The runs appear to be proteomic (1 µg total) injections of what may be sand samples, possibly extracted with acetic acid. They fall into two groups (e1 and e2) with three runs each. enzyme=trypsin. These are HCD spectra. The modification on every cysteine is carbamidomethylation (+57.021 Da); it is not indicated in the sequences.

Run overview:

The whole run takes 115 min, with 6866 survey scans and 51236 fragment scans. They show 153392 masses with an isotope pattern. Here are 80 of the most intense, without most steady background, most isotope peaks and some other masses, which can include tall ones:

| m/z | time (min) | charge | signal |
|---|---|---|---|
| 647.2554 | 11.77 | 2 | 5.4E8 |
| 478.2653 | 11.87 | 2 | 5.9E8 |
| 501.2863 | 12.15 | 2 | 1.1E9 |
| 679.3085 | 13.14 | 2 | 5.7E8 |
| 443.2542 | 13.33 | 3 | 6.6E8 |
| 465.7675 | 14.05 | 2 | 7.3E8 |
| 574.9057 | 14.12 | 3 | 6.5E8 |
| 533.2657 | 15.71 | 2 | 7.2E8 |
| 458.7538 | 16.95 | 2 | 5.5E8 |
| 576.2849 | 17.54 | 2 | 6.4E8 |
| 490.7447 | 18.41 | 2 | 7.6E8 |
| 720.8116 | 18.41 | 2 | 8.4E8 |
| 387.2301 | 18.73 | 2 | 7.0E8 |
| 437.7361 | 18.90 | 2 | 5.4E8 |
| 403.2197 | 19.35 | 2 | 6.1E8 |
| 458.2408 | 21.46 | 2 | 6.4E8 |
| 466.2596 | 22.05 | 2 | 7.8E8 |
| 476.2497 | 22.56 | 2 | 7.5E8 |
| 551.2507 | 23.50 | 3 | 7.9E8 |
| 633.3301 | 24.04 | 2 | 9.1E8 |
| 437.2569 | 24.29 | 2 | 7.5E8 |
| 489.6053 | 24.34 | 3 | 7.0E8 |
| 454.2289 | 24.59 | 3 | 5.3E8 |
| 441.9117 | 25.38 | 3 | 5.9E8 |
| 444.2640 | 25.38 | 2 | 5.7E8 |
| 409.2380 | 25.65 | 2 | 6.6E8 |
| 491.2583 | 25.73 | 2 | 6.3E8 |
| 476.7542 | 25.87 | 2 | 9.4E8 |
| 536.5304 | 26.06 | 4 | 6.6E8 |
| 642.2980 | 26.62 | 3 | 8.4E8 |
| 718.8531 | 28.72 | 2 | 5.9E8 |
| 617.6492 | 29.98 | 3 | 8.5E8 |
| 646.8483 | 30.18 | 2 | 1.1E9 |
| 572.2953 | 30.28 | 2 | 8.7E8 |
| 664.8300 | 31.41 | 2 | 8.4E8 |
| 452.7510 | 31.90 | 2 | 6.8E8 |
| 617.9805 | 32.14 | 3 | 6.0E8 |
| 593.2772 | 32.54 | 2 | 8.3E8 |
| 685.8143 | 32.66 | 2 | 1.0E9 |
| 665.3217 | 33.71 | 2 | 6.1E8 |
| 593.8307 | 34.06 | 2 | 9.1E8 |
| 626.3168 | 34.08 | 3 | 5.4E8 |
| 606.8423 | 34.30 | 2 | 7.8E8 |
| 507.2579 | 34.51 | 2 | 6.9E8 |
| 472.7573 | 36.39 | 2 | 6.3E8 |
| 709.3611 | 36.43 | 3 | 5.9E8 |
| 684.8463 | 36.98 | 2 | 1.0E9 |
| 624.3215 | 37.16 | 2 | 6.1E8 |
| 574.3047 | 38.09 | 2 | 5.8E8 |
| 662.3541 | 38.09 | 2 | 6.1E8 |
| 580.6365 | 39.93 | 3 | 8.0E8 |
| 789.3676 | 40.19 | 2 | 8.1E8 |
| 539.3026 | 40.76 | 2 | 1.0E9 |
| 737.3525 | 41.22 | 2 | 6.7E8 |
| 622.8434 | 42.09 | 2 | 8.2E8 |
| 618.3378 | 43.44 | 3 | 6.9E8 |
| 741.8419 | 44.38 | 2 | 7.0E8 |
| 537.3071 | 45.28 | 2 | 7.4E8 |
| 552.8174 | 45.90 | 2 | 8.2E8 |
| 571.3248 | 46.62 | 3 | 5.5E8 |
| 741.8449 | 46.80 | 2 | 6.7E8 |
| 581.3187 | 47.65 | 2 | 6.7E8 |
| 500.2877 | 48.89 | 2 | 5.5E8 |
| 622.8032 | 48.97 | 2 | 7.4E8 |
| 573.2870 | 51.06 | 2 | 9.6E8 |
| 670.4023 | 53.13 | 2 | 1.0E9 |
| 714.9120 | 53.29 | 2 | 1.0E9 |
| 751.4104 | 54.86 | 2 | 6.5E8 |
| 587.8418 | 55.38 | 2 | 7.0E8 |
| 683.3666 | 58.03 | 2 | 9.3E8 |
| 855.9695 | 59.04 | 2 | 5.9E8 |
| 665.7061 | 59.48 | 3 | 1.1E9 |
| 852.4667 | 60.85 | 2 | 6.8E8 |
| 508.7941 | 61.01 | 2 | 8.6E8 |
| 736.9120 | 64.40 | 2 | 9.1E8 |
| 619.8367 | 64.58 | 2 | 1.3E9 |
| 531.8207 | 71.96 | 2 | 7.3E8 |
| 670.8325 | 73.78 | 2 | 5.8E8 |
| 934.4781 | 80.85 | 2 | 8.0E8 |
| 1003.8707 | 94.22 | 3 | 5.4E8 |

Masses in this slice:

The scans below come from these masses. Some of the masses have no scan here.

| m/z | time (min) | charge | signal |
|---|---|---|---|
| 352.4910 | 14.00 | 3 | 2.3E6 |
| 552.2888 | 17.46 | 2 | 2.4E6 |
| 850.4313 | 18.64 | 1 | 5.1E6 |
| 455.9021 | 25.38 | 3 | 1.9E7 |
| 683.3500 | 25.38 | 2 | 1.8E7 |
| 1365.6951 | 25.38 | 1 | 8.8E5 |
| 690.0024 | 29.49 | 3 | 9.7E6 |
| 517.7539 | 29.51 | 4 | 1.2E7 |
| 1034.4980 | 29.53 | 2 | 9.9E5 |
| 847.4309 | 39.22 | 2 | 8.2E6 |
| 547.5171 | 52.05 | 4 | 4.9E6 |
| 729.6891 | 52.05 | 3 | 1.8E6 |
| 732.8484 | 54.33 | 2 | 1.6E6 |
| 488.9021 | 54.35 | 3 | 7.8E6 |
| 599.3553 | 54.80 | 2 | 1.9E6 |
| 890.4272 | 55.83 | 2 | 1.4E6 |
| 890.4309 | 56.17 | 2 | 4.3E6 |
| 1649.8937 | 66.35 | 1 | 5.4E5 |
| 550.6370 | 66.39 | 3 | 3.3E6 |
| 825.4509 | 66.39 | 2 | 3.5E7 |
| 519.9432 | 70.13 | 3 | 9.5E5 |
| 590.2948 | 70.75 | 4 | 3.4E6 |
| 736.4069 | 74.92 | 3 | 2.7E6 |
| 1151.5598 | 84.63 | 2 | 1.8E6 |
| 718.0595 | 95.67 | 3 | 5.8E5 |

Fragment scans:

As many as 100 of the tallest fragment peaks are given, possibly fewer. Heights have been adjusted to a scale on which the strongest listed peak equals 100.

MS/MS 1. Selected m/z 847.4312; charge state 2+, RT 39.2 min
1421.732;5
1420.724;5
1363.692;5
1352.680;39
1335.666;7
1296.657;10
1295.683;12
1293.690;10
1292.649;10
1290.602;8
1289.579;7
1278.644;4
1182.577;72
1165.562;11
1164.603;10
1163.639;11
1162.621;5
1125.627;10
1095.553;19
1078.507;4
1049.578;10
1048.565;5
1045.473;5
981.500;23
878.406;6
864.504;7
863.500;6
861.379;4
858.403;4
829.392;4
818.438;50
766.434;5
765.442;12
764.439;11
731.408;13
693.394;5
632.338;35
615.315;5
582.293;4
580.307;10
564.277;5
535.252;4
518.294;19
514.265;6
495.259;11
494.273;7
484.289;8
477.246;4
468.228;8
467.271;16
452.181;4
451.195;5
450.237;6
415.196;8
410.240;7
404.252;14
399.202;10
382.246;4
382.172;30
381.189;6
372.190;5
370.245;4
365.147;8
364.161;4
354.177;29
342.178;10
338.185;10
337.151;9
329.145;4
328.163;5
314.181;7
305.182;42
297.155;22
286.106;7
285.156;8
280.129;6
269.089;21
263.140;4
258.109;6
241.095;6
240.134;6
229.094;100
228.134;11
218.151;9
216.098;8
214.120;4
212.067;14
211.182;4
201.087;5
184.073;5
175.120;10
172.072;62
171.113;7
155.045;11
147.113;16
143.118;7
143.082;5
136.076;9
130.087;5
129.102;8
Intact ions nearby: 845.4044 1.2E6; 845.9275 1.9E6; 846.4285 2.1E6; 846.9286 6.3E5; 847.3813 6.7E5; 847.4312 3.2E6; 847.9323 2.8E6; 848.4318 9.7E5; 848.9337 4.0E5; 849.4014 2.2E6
Assignment: NGGLGLSNYSVNNVSAK (firm)
What each peak is: y1-H2O at 129.102 | y1-NH3 at 130.087 | Y immonium at 136.076 | int. GL-CO at 143.118 | y1 at 147.113 | b2-NH3 at 155.045 | int. GL at 171.113 | b2 at 172.072 | b3-NH3 at 212.067 | int. VN at 214.120 | y2 at 218.151 | int. GGL at 228.134 | b3 at 229.094 | int. GGLG at 285.156 | y3 at 305.182 | a4 at 314.181 | int. VNN at 328.163 | b4 at 342.178 | int. SNY at 365.147 | int. GLSN at 372.190 | b5-H2O at 381.189 | b5-NH3 at 382.172 | b5 at 399.202 | y4 at 404.252 | int. SVNN at 415.196 | int. SNYS at 452.181 | b6-H2O at 494.273 | b6-NH3 at 495.259 | y5 at 518.294 | b7-NH3 at 582.293 | y6-NH3 at 615.315 | y6 at 632.338 | y7 at 731.408 | y8 at 818.438 | y9 at 981.500 | y10 at 1095.553 | y11-NH3 at 1165.562 | y11 at 1182.577 | y12-NH3 at 1278.644 | b13 at 1290.602 | y13-NH3 at 1335.666 | y13 at 1352.680
Likely co-fragmented peptide: AAEGAENGQVAIIEYR [z=2] - b2 at 143.082 | y1 at 175.120 | b4 at 329.145 | y2 at 338.185 | y4 at 580.307 | y5 at 693.394 | y7 at 863.500 | y10 at 1162.621

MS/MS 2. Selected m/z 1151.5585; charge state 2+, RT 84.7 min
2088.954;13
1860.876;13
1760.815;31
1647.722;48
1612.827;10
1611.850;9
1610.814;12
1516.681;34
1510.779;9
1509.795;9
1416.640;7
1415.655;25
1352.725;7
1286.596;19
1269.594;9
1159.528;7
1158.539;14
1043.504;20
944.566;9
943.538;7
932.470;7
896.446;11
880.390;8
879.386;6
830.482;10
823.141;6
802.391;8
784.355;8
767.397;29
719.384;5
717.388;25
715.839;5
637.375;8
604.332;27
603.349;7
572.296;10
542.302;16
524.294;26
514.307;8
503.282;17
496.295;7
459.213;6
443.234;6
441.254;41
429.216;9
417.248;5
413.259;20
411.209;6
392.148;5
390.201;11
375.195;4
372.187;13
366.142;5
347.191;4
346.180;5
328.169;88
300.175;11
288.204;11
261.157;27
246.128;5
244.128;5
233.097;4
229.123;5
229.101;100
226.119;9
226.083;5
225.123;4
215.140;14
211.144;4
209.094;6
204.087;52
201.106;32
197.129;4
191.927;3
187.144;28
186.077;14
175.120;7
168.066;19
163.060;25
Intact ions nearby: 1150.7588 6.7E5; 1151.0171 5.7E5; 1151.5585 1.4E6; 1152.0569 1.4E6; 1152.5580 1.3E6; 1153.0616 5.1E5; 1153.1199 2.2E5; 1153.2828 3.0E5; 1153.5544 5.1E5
Assignment: TLPMVLMTEQDFEYTLENK (firm)
What each peak is: a2 at 187.144 | b2-H2O at 197.129 | b2 at 215.140 | y2-NH3 at 244.128 | y2 at 261.157 | int. PMV at 328.169 | int. LMT at 346.180 | y3-H2O at 372.187 | y3 at 390.201 | int. DFE at 392.148 | int. LPMV at 441.254 | b4 at 443.234 | y4 at 503.282 | a5 at 514.307 | b5-H2O at 524.294 | b5 at 542.302 | int. PMVLM at 572.296 | y5 at 604.332 | b6-H2O at 637.375 | y6 at 767.397 | y7 at 896.446 | y8 at 1043.504 | y9 at 1158.539 | y10 at 1286.596 | y11 at 1415.655 | y12 at 1516.681 | y13 at 1647.722 | y14 at 1760.815

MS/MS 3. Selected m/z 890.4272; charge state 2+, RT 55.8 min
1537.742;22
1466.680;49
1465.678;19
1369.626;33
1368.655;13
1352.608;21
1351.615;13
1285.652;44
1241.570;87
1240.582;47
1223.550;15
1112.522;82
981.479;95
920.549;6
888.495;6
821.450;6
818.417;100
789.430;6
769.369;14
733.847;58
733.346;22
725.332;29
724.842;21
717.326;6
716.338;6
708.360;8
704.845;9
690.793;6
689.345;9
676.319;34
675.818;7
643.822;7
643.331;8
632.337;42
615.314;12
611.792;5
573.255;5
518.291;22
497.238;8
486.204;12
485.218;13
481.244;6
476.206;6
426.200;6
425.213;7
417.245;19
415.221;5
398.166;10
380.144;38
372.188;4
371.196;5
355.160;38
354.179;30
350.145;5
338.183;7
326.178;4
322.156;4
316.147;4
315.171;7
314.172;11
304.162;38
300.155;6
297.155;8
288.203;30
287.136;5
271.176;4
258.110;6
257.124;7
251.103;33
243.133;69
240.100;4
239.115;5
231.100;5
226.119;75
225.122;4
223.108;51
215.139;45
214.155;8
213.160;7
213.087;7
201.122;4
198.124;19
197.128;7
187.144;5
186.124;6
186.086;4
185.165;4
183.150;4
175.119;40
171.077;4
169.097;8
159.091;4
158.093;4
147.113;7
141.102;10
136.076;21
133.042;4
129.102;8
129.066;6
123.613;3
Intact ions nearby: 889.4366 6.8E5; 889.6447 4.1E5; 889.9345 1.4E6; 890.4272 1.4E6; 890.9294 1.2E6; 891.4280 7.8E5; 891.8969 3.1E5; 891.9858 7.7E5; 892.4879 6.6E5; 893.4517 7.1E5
Assignment: LEAPQ(+0.98)QMYWNTELR (fair); LEAPQQ(+0.98)MYWNTELR (speculative)
What each peak is (best match): Y immonium at 136.076 | int. AP-CO at 141.102 | y1-NH3 at 158.093 | W immonium at 159.091 | int. AP at 169.097 | y1 at 175.119 | int. TE-H2O at 213.087 | a2 at 215.139 | b2-H2O at 225.122 | int. TE at 231.100 | b2 at 243.133 | int. Q(+0.98)Q at 258.110 | y2-NH3 at 271.176 | y2 at 288.203 | b3 at 314.172 | int. PQ(+0.98)Q at 355.160 | y3 at 417.245 | int. APQ(+0.98)Q at 426.200 | int. PQ(+0.98)QM at 486.204 | y4 at 518.291 | y9-H2O++ at 611.792 | y5-NH3 at 615.314 | y5 at 632.337 | y11-H2O++ at 724.842 | y11-NH3++ at 725.332 | y11++ at 733.847 | y12++ at 769.369 | y6 at 818.417 | y7 at 981.479 | y8 at 1112.522 | y9-NH3 at 1223.550 | y9 at 1240.582 | y10-H2O at 1351.615 | y10-NH3 at 1352.608 | y10 at 1369.626 | y11 at 1466.680

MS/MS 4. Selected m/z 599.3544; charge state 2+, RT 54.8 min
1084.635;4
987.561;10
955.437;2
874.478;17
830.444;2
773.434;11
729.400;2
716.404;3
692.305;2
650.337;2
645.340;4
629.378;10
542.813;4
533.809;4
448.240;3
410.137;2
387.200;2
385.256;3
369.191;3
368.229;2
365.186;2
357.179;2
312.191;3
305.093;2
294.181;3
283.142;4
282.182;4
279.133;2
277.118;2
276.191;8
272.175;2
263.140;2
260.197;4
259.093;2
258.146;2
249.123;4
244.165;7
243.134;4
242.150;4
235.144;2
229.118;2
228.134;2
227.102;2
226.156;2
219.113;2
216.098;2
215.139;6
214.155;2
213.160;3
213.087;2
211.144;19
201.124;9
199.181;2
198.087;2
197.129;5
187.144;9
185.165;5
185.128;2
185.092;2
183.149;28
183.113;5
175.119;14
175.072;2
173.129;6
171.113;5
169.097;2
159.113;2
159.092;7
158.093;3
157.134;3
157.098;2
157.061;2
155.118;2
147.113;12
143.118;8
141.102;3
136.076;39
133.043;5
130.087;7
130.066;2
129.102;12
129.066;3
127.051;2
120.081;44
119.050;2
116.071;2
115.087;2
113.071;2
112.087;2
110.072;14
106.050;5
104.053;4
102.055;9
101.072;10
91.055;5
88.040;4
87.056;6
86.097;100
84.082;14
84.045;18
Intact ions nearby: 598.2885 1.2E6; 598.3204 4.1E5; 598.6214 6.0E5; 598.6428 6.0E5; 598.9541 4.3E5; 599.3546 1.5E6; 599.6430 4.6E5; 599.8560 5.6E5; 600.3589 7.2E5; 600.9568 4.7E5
Assignment: LPLTGSPFPLR (firm)
What each peak is: L/I immonium at 86.097 | R-NH3 immonium at 112.087 | F immonium at 120.081 | int. SP-CO at 157.098 | y1-NH3 at 158.093 | y1 at 175.119 | a2 at 183.149 | int. SP at 185.092 | int. LT-CO at 187.144 | int. LT-H2O at 197.129 | b2 at 211.144 | int. LT at 215.139 | int. PLT-H2O at 294.181 | int. PLT at 312.191 | y3-NH3 at 368.229 | y3 at 385.256 | y10-H2O++ at 533.809 | y10++ at 542.813 | y5 at 629.378 | y6 at 716.404 | y7 at 773.434 | y8 at 874.478 | y9 at 987.561

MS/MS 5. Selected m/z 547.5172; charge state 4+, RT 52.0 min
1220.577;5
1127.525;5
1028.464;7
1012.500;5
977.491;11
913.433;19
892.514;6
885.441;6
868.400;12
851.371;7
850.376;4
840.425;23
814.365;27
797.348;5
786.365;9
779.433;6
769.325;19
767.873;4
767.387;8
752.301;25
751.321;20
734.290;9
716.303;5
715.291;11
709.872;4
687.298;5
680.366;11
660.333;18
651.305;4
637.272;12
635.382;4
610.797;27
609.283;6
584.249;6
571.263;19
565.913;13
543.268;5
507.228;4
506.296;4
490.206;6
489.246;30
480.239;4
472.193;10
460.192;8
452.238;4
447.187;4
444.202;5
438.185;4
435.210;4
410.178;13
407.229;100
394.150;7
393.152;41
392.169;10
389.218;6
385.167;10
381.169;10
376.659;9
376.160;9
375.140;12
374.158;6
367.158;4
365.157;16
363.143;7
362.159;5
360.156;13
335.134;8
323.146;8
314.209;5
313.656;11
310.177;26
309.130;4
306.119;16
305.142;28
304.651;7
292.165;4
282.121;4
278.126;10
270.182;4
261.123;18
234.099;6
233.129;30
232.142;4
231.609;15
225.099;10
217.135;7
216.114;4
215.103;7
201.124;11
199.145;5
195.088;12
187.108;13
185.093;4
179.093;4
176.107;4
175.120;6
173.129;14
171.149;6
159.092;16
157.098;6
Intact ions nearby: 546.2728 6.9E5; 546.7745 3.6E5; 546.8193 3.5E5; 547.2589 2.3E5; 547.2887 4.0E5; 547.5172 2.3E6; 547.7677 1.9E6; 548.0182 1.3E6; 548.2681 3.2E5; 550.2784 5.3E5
Assignment: QGHSPFDVVGWHGNYVPYK (firm)
What each peak is: int. VG at 157.098 | W immonium at 159.092 | int. VV-CO at 171.149 | int. SP at 185.093 | int. DV-CO at 187.108 | int. GH at 195.088 | int. VV at 199.145 | int. DV at 215.103 | int. HS at 225.099 | int. PY-CO at 233.129 | int. PY at 261.123 | int. GHS at 282.121 | y2-H2O at 292.165 | b3-NH3 at 306.119 | int. HGN at 309.130 | y2 at 310.177 | b3 at 323.146 | int. GNY at 335.134 | int. PFD at 360.156 | b7-H2O++ at 376.160 | b7-NH3++ at 376.659 | int. GWH at 381.169 | b7++ at 385.167 | y3-H2O at 389.218 | b4-H2O at 392.169 | b4-NH3 at 393.152 | y3 at 407.229 | b4 at 410.178 | int. SPFD at 447.187 | int. HGNY at 472.193 | int. VGWH at 480.239 | y8++ at 489.246 | b5-NH3 at 490.206 | y4 at 506.296 | b5 at 507.228 | p-NH3++++ at 543.268 | y10++ at 610.797 | b6-NH3 at 637.272 | y11++ at 660.333 | y12++ at 709.872 | b7-H2O at 751.321 | b7-NH3 at 752.301 | y13++ at 767.387 | b7 at 769.325 | y7 at 840.425 | b8-H2O at 850.376 | b8-NH3 at 851.371 | b8 at 868.400 | y8 at 977.491 | y10 at 1220.577

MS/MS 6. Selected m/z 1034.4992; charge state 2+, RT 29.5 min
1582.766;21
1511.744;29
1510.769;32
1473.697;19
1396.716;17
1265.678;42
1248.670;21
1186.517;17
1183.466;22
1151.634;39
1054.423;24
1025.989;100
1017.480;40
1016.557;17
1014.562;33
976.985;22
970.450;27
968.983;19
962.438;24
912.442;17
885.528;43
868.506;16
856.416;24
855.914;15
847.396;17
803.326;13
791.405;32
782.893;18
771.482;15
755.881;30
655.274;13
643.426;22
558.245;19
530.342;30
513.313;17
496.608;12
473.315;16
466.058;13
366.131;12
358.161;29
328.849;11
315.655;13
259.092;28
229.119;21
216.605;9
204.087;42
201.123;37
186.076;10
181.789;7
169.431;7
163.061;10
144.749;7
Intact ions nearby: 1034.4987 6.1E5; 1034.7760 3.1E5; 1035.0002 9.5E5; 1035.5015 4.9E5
Assignment: DLEEANMNHENQLGGLRK (firm)
What each peak is: a2 at 201.123 | b2 at 229.119 | int. EE at 259.092 | b3 at 358.161 | y4 at 473.315 | y5-NH3 at 513.313 | y5 at 530.342 | b5 at 558.245 | y6 at 643.426 | y13++ at 755.881 | y7 at 771.482 | y14-NH3++ at 782.893 | y14++ at 791.405 | b7 at 803.326 | y15-NH3++ at 847.396 | y15++ at 855.914 | y15++ isotope at 856.416 | y8-NH3 at 868.506 | y8 at 885.528 | y17++ at 976.985 | y9 at 1014.562 | p-NH3++ at 1025.989 | b9 at 1054.423 | y10 at 1151.634 | b10 at 1183.466 | y11 at 1265.678 | y12 at 1396.716 | y13 at 1510.769

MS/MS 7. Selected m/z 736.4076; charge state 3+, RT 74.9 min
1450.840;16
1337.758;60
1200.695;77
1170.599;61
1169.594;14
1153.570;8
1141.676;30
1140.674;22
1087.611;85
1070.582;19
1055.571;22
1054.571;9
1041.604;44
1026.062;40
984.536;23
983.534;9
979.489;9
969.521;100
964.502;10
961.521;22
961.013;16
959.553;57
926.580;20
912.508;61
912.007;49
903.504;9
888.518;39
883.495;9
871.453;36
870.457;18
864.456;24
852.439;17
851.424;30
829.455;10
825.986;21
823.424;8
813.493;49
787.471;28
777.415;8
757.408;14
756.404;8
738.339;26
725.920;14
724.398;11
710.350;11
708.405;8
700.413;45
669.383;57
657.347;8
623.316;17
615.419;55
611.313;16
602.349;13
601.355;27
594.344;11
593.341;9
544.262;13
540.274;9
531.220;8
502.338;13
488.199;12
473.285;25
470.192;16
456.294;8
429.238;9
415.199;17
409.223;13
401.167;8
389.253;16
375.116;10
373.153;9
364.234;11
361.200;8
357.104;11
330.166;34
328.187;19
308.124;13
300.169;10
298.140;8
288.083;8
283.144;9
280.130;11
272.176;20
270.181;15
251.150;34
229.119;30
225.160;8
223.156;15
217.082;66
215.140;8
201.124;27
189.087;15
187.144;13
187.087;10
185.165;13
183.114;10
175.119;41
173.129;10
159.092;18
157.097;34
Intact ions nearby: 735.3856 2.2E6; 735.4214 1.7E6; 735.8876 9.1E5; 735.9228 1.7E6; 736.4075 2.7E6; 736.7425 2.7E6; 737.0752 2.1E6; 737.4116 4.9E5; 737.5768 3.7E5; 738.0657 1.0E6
Assignment: GVIDGDSLLHLQATGDLLTLR (firm)
What each peak is: b2 at 157.097 | int. SL-CO at 173.129 | y1 at 175.119 | int. SL-H2O at 183.114 | int. LT-CO at 187.144 | int. SL at 201.124 | int. LT at 215.140 | int. LH-CO at 223.156 | int. ID at 229.119 | int. LH at 251.150 | b3 at 270.181 | int. DGD at 288.083 | int. VID at 328.187 | int. LLH at 364.234 | int. DGDS at 375.116 | y3 at 389.253 | int. IDGD at 401.167 | y4 at 502.338 | y5 at 615.419 | y12++ at 669.383 | y13++ at 725.920 | y7 at 787.471 | y15++ at 825.986 | b9-H2O at 852.439 | b9 at 870.457 | y16++ at 883.495 | y8 at 888.518 | y17++ at 912.007 | y17++ isotope at 912.508 | y9 at 959.553 | y18-NH3++ at 961.013 | y18-NH3++ isotope at 961.521 | y18++ at 969.521 | y19++ at 1026.062 | y10-NH3 at 1070.582 | y10 at 1087.611 | y11 at 1200.695 | y12 at 1337.758 | y13 at 1450.840
Likely co-fragmented peptide: SEIVDILVQGLQR [z=2] - b2 at 217.082 | b3 at 330.166 | b4 at 429.238 | y4 at 473.285 | b5 at 544.262 | b6 at 657.347 | y6 at 700.413 | y7 at 813.493 | y8 at 926.580 | y9 at 1041.604 | y10 at 1140.674

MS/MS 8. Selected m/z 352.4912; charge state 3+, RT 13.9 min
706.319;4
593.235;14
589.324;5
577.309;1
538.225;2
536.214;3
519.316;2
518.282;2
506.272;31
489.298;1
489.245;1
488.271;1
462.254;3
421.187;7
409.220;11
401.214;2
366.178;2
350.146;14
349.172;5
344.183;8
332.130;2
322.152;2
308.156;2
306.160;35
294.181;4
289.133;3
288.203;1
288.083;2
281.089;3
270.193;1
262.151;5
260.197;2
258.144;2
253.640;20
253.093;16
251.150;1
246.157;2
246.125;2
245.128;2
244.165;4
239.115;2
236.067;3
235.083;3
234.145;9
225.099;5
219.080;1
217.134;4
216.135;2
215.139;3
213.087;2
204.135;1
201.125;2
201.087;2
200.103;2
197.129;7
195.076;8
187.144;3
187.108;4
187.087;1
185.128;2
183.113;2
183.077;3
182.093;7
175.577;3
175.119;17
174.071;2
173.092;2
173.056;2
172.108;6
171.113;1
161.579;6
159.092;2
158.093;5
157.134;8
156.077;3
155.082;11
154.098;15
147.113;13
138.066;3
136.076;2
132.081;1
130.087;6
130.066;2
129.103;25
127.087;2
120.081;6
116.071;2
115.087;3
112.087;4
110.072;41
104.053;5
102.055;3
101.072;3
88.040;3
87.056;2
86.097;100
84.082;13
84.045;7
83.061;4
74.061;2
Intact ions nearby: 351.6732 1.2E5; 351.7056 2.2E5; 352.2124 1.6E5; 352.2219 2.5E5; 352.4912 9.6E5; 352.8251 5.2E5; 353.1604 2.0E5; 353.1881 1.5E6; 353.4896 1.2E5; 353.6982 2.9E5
Assignment: PDHLGDDMR (firm)
What each peak is: L/I immonium at 86.097 | D immonium at 88.040 | M immonium at 104.053 | H immonium at 110.072 | R-NH3 immonium at 112.087 | y1-NH3 at 158.093 | int. LG at 171.113 | int. GD at 173.056 | y1 at 175.119 | b3++ at 175.577 | b2-H2O at 195.076 | b2 at 213.087 | int. DH-CO at 225.099 | int. HL at 251.150 | int. DH at 253.093 | int. GDD at 288.083 | y2-NH3 at 289.133 | y2 at 306.160 | a3 at 322.152 | b3 at 350.146 | int. DHL at 366.178 | y3 at 421.187 | y4 at 536.214 | y5 at 593.235 | y6 at 706.319

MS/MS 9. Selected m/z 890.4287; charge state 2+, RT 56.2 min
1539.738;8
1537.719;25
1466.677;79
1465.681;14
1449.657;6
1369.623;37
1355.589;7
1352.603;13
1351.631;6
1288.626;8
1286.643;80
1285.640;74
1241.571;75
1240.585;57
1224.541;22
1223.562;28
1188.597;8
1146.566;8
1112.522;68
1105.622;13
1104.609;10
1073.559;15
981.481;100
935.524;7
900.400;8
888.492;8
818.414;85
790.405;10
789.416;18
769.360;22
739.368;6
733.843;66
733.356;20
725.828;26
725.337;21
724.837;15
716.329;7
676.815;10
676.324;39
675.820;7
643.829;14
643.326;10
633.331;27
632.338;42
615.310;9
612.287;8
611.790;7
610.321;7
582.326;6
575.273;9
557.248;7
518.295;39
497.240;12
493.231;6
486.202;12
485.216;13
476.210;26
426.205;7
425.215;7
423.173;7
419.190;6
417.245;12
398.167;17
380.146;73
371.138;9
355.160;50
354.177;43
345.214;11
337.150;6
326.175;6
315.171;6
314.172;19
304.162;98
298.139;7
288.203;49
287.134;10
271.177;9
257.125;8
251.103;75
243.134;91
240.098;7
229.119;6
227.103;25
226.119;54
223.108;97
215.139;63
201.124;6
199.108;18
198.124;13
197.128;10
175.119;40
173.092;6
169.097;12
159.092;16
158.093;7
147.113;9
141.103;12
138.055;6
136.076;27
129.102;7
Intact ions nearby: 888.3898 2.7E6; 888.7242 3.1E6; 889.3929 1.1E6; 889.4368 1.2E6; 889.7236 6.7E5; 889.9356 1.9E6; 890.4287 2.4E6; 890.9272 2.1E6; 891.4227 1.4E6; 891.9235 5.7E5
Assignment: LEAPQQ(+0.98)MYWNTELR (tentative); LEAPQ(+0.98)QMYWNTELR (tentative)
What each peak is (best match): Y immonium at 136.076 | int. AP-CO at 141.103 | y1-NH3 at 158.093 | W immonium at 159.092 | int. AP at 169.097 | y1 at 175.119 | int. PQ-CO at 198.124 | a2 at 215.139 | int. PQ at 226.119 | b2 at 243.134 | y2-NH3 at 271.177 | y2 at 288.203 | int. EAP at 298.139 | b3 at 314.172 | int. PQQ(+0.98) at 355.160 | y3 at 417.245 | int. PQQ(+0.98)M at 486.202 | y4 at 518.295 | y9-H2O++ at 612.287 | y5-NH3 at 615.310 | y5 at 632.338 | y11-H2O++ at 724.837 | y11-H2O++ isotope at 725.337 | y11++ at 733.843 | y12++ at 769.360 | y6 at 818.414 | y7 at 981.481 | y8 at 1112.522 | y9-H2O at 1223.562 | y9-NH3 at 1224.541 | y9 at 1241.571 | y10-NH3 at 1352.603 | y10 at 1369.623 | y11-NH3 at 1449.657 | y11 at 1466.677 | y12 at 1537.719

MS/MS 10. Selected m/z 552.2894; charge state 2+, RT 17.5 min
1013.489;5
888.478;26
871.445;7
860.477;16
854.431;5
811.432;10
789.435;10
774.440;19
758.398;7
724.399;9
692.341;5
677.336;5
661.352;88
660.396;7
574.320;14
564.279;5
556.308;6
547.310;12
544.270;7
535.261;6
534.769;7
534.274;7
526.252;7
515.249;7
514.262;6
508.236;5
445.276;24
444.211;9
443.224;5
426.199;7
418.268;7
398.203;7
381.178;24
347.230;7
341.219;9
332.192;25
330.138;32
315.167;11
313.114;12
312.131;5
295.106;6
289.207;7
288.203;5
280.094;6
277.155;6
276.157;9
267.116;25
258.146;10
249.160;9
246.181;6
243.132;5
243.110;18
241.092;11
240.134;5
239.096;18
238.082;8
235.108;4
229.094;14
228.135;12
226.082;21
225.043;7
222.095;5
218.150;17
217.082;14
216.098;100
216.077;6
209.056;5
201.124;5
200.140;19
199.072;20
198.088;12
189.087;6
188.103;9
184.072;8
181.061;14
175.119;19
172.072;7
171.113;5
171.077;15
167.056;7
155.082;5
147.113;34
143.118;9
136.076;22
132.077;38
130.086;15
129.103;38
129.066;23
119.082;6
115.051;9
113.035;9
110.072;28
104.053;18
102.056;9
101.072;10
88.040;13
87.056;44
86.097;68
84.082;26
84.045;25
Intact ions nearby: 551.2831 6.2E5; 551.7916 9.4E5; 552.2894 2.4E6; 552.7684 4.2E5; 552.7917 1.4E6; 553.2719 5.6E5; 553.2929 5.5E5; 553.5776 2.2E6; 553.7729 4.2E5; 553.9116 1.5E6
Assignment: TNNISELNAK (firm)
What each peak is: E-H2O immonium at 84.045 | K-NH3 immonium at 84.082 | L/I immonium at 86.097 | N immonium at 87.056 | E immonium at 102.056 | y1-H2O at 129.103 | y1-NH3 at 130.086 | y1 at 147.113 | a2 at 188.103 | b2-H2O at 198.088 | b2-NH3 at 199.072 | y2-H2O at 200.140 | y2-NH3 at 201.124 | b2 at 216.098 | y2 at 218.150 | b3-H2O at 312.131 | b3-NH3 at 313.114 | y3-NH3 at 315.167 | b3 at 330.138 | y3 at 332.192 | b4-NH3 at 426.199 | b4 at 443.224 | int. NISE at 444.211 | y4 at 445.276 | y5-H2O at 556.308 | y5 at 574.320 | y6 at 661.352 | y7 at 774.440 | y8-NH3 at 871.445 | y8 at 888.478

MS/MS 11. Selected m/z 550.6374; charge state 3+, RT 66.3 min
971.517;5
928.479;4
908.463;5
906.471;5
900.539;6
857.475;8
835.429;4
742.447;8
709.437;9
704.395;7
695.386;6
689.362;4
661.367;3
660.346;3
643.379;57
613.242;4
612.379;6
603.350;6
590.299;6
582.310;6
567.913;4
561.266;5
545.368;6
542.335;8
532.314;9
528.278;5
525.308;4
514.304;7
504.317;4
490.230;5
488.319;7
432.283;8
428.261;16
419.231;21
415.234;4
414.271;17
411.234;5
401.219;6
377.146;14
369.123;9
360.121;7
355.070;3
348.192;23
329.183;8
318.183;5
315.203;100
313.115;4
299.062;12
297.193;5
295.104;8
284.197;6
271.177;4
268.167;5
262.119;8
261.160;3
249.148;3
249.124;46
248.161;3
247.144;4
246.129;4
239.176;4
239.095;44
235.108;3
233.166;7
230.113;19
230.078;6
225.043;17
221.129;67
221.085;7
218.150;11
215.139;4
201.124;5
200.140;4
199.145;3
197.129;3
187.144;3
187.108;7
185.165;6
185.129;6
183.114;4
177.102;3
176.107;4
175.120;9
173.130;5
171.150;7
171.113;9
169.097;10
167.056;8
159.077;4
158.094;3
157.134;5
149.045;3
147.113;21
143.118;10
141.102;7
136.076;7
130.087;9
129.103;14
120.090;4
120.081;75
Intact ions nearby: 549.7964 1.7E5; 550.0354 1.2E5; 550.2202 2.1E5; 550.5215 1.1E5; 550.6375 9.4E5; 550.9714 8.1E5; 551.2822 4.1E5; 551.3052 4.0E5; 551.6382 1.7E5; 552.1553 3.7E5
Assignment: TFVALFNDVTQVPAK (firm)
What each peak is: F immonium at 120.081 | y1-H2O at 129.103 | y1-NH3 at 130.087 | int. PA-CO at 141.102 | int. VA-CO at 143.118 | y1 at 147.113 | int. AL-CO at 157.134 | int. PA at 169.097 | int. VA at 171.113 | int. AL at 185.129 | int. VP at 197.129 | y2-H2O at 200.140 | y2-NH3 at 201.124 | y2 at 218.150 | a2 at 221.129 | int. ND at 230.078 | int. TQ at 230.113 | int. LF-CO at 233.166 | int. FV at 247.144 | b2 at 249.124 | int. LF at 261.160 | int. FN at 262.119 | int. VPA at 268.167 | int. VAL at 284.197 | y3-H2O at 297.193 | y3 at 315.203 | int. FVA at 318.183 | int. VTQ at 329.183 | b3 at 348.192 | int. FND at 377.146 | b4-H2O at 401.219 | y4 at 414.271 | b4 at 419.231 | int. LFND at 490.230 | a5 at 504.317 | b5-H2O at 514.304 | y5-NH3 at 525.308 | b5 at 532.314 | y5 at 542.335 | y6 at 643.379 | b6-H2O at 661.367 | y7 at 742.447 | y8 at 857.475 | y9 at 971.517

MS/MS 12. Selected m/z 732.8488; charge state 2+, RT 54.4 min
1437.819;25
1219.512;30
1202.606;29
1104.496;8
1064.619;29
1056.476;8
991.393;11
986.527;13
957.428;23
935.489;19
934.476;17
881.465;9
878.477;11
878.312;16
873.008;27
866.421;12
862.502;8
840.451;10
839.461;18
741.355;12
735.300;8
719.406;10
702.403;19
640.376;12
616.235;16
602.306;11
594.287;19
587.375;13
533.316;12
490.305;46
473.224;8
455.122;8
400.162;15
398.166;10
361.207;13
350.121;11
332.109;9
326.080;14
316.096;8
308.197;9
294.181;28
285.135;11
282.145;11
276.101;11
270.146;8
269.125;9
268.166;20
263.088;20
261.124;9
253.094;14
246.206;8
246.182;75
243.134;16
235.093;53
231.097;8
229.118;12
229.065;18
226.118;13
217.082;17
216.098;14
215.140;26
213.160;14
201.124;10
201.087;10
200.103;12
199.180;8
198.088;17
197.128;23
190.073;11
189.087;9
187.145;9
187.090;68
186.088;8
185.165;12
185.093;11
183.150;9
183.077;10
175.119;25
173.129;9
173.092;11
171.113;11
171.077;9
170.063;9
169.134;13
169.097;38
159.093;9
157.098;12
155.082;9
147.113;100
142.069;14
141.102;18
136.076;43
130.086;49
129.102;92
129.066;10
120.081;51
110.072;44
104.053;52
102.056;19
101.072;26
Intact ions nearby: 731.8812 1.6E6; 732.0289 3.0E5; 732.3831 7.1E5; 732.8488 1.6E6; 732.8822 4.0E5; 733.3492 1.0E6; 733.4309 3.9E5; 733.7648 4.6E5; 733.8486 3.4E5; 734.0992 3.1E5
Assignment: MMSEFHDLLDVK (firm)
What each peak is: E immonium at 102.056 | M immonium at 104.053 | H immonium at 110.072 | F immonium at 120.081 | y1-H2O at 129.102 | y1-NH3 at 130.086 | y1 at 147.113 | a2 at 235.093 | y2 at 246.182 | b2 at 263.088 | b3-H2O at 332.109 | b3 at 350.121 | y3 at 361.207 | int. FHD at 400.162 | y5 at 587.375 | y6 at 702.403 | y7 at 839.461 | b7 at 878.312 | y8 at 986.527 | b8 at 991.393 | b9 at 1104.496 | y10 at 1202.606 | b10 at 1219.512

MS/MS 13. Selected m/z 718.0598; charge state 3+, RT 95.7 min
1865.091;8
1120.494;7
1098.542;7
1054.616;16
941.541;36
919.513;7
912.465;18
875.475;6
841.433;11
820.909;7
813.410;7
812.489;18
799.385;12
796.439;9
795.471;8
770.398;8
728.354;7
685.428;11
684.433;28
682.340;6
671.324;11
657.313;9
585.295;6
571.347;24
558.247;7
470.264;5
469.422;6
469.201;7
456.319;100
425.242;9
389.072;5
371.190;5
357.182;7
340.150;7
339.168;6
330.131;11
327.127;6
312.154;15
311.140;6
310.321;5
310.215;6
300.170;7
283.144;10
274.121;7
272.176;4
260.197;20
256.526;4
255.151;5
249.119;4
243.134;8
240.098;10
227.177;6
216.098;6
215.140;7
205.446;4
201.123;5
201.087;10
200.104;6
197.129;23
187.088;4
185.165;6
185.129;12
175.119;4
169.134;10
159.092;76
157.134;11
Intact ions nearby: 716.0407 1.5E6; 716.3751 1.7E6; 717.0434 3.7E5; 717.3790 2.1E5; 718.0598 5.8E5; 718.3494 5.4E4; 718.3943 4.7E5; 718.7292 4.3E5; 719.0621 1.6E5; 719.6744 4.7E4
Assignment: IAEELDVAAWLEQIDPVIK (firm)
What each peak is: a2 at 157.134 | W immonium at 159.092 | int. PV-CO at 169.134 | b2 at 185.129 | int. PV at 197.129 | int. AE at 201.087 | int. EL-CO at 215.140 | int. EL at 243.134 | y2 at 260.197 | int. WL-CO at 272.176 | int. WL at 300.170 | int. PVI at 310.215 | int. DPV at 312.154 | int. AEE at 330.131 | int. LEQ at 371.190 | int. IDPV at 425.242 | y4 at 456.319 | y5 at 571.347 | b6 at 671.324 | y6 at 684.433 | b7 at 770.398 | y7-NH3 at 795.471 | y7 at 812.489 | b8 at 841.433 | b9 at 912.465 | y8 at 941.541 | y9 at 1054.616 | b10 at 1098.542

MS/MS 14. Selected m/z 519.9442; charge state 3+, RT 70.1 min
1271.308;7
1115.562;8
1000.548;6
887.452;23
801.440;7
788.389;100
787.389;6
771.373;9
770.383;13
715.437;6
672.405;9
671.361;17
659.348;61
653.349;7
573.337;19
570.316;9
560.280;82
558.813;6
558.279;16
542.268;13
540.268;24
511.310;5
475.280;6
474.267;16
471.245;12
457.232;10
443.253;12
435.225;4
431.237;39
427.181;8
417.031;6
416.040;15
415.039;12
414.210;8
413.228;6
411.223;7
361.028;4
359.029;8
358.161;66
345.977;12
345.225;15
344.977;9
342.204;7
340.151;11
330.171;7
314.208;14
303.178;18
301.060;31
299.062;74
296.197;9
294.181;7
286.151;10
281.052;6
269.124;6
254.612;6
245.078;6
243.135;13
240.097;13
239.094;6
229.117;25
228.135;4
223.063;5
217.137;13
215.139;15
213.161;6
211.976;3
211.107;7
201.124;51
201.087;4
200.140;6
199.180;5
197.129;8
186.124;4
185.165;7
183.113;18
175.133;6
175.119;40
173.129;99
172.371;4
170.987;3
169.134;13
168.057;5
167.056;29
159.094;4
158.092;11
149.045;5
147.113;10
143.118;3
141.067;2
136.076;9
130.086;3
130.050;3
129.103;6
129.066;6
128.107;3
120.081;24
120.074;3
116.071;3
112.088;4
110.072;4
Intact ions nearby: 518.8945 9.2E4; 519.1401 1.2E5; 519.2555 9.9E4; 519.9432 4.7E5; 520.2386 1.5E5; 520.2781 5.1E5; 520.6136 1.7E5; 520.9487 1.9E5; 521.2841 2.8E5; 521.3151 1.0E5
Assignment: SILEDLVEVEQQR (firm)
What each peak is: R-NH3 immonium at 112.088 | y1-NH3 at 158.092 | a2 at 173.129 | y1 at 175.119 | b2-H2O at 183.113 | int. LV-CO at 185.165 | b2 at 201.124 | int. LV at 213.161 | int. LE-CO at 215.139 | int. DL at 229.117 | int. LE at 243.135 | int. ED at 245.078 | y2-NH3 at 286.151 | b3-H2O at 296.197 | y2 at 303.178 | b3 at 314.208 | int. LED-H2O at 340.151 | int. LVE at 342.204 | int. LED at 358.161 | y3-H2O at 413.228 | y3-NH3 at 414.210 | y3 at 431.237 | y7-H2O++ at 435.225 | b4 at 443.253 | int. EDLV at 457.232 | int. ILED at 471.245 | b5-H2O at 540.268 | y4-H2O at 542.268 | b5 at 558.279 | y4 at 560.280 | b6-H2O at 653.349 | y5 at 659.348 | b6 at 671.361 | y6-H2O at 770.383 | y6 at 788.389 | y7 at 887.452 | y8 at 1000.548 | y9 at 1115.562
Likely co-fragmented peptide: NAQEELAEVVEGLR [z=3] - y3 at 345.225 | y4 at 474.267 | y5 at 573.337 | y6 at 672.405

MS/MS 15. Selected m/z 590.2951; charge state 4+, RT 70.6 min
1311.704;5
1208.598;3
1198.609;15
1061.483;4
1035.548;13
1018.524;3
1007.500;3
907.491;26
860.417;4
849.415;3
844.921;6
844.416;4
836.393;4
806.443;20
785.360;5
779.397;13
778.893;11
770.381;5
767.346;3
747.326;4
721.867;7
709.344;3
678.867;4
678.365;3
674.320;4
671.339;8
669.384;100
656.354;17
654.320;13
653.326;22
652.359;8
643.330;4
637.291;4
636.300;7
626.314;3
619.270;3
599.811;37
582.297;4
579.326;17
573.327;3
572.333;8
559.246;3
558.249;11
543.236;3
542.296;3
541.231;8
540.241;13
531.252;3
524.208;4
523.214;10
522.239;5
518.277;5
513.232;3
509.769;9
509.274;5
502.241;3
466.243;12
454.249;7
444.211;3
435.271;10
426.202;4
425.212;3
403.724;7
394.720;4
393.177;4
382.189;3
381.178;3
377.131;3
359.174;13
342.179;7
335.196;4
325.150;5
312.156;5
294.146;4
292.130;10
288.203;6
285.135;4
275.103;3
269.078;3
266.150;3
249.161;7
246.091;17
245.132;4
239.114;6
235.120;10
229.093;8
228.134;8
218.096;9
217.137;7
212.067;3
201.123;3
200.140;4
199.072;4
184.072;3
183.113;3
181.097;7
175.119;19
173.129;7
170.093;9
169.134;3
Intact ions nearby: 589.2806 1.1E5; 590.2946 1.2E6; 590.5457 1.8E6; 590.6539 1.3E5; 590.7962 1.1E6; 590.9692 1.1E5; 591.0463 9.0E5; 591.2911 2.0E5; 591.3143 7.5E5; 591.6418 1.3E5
Assignment: ESLNNLMNMLYQTHPHFIR (firm)
What each peak is: int. SL-CO at 173.129 | y1 at 175.119 | int. SL-H2O at 183.113 | b2-H2O at 199.072 | int. LN-CO at 200.140 | int. SL at 201.123 | int. LM-CO at 217.137 | int. MN-CO at 218.096 | int. LN at 228.134 | int. NN at 229.093 | int. HP at 235.120 | int. TH at 239.114 | int. LM at 245.132 | int. MN at 246.091 | int. HF at 285.135 | y2 at 288.203 | int. YQ at 292.130 | b3-H2O at 312.156 | y5++ at 335.196 | int. LNN at 342.179 | int. NLM at 359.174 | int. MNM at 377.131 | int. PHF at 382.189 | int. YQT at 393.177 | y6++ at 403.724 | b4-H2O at 426.202 | y3 at 435.271 | b4 at 444.211 | y7++ at 454.249 | y8-H2O++ at 509.274 | y8-NH3++ at 509.769 | y8++ at 518.277 | int. NMLY at 522.239 | b5-H2O at 540.241 | b5-NH3 at 541.231 | b5 at 558.249 | y4 at 572.333 | y9++ at 599.811 | y5-NH3 at 652.359 | b6-H2O at 653.326 | y10++ at 656.354 | y5 at 669.384 | b6 at 671.339 | y11++ at 721.867 | y12-NH3++ at 770.381 | y12++ at 778.893 | y12++ isotope at 779.397 | y6 at 806.443 | b14-H2O++ at 836.393 | y13++ at 844.416 | y13++ isotope at 844.921 | y7 at 907.491 | y8-NH3 at 1018.524 | y8 at 1035.548 | y9 at 1198.609 | y10 at 1311.704

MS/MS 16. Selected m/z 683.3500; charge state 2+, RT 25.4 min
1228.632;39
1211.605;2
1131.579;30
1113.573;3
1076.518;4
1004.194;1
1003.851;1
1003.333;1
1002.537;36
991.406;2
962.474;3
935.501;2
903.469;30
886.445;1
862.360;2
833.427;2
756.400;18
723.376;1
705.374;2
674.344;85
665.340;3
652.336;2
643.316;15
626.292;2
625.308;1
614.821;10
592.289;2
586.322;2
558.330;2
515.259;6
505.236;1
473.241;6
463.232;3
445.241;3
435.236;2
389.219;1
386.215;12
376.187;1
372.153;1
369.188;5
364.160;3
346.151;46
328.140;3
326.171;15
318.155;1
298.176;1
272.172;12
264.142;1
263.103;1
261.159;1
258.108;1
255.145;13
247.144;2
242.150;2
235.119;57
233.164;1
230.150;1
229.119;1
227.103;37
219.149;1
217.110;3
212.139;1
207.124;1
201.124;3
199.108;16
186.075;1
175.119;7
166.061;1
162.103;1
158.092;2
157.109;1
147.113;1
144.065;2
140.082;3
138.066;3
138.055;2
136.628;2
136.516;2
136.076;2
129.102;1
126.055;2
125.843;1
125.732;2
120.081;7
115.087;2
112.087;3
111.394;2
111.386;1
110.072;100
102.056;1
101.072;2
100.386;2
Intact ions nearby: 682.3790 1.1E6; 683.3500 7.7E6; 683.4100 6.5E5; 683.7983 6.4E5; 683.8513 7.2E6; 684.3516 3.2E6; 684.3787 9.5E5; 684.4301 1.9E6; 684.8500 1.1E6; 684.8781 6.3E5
Assignment: HPEVFLQENPR (firm)
What each peak is: Q immonium at 101.072 | E immonium at 102.056 | H immonium at 110.072 | R-NH3 immonium at 112.087 | F immonium at 120.081 | y1-H2O at 157.109 | y1-NH3 at 158.092 | y1 at 175.119 | int. PE-CO at 199.108 | int. EV-CO at 201.124 | a2 at 207.124 | b2-H2O at 217.110 | int. VF-CO at 219.149 | int. PE at 227.103 | int. EV at 229.119 | int. FL-CO at 233.164 | b2 at 235.119 | int. LQ at 242.150 | int. VF at 247.144 | y2-NH3 at 255.145 | int. QE at 258.108 | int. FL at 261.159 | y2 at 272.172 | int. PEV at 326.171 | b3-H2O at 346.151 | b3 at 364.160 | y3-NH3 at 369.188 | int. QEN at 372.153 | int. EVF at 376.187 | y3 at 386.215 | int. FLQ at 389.219 | a4 at 435.236 | b4 at 463.232 | int. PEVF at 473.241 | y4 at 515.259 | int. PEVFL at 586.322 | b5-H2O at 592.289 | y10++ at 614.821 | y5-H2O at 625.308 | y5-NH3 at 626.292 | y5 at 643.316 | p-H2O++ at 674.344 | b6-H2O at 705.374 | b6 at 723.376 | y6 at 756.400 | b7-H2O at 833.427 | y7-NH3 at 886.445 | y7 at 903.469 | b8-H2O at 962.474 | y8 at 1002.537 | b9-H2O at 1076.518 | y9-H2O at 1113.573 | y9 at 1131.579 | y10-NH3 at 1211.605 | y10 at 1228.632

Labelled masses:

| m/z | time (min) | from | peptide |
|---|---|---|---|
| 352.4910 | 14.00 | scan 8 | PDHLGDDMR |
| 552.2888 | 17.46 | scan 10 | TNNISELNAK |
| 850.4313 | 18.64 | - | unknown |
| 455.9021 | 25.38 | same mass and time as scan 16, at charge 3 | HPEVFLQENPR |
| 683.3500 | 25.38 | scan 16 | HPEVFLQENPR |
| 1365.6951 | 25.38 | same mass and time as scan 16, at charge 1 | HPEVFLQENPR |
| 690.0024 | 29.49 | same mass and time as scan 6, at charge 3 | DLEEANMNHENQLGGLRK |
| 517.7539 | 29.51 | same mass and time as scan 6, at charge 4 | DLEEANMNHENQLGGLRK |
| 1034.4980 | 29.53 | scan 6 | DLEEANMNHENQLGGLRK |
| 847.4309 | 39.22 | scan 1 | NGGLGLSNYSVNNVSAK |
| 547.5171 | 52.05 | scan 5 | QGHSPFDVVGWHGNYVPYK |
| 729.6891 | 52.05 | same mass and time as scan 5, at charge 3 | QGHSPFDVVGWHGNYVPYK |
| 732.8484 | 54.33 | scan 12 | MMSEFHDLLDVK |
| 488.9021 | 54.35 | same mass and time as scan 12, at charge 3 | MMSEFHDLLDVK |
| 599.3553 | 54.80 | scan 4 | LPLTGSPFPLR |
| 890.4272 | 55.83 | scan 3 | LEAPQ(+0.98)QMYWNTELR (site uncertain) |
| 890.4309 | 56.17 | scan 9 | LEAPQQ(+0.98)MYWNTELR (site uncertain) |
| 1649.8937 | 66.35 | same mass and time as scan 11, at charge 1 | TFVALFNDVTQVPAK |
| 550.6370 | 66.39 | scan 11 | TFVALFNDVTQVPAK |
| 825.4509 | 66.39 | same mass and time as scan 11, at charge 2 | TFVALFNDVTQVPAK |
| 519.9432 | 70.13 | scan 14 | SILEDLVEVEQQR |
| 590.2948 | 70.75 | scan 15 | ESLNNLMNMLYQTHPHFIR |
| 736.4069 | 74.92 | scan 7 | GVIDGDSLLHLQATGDLLTLR |
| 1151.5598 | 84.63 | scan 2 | TLPMVLMTEQDFEYTLENK |
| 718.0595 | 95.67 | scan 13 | IAEELDVAAWLEQIDPVIK |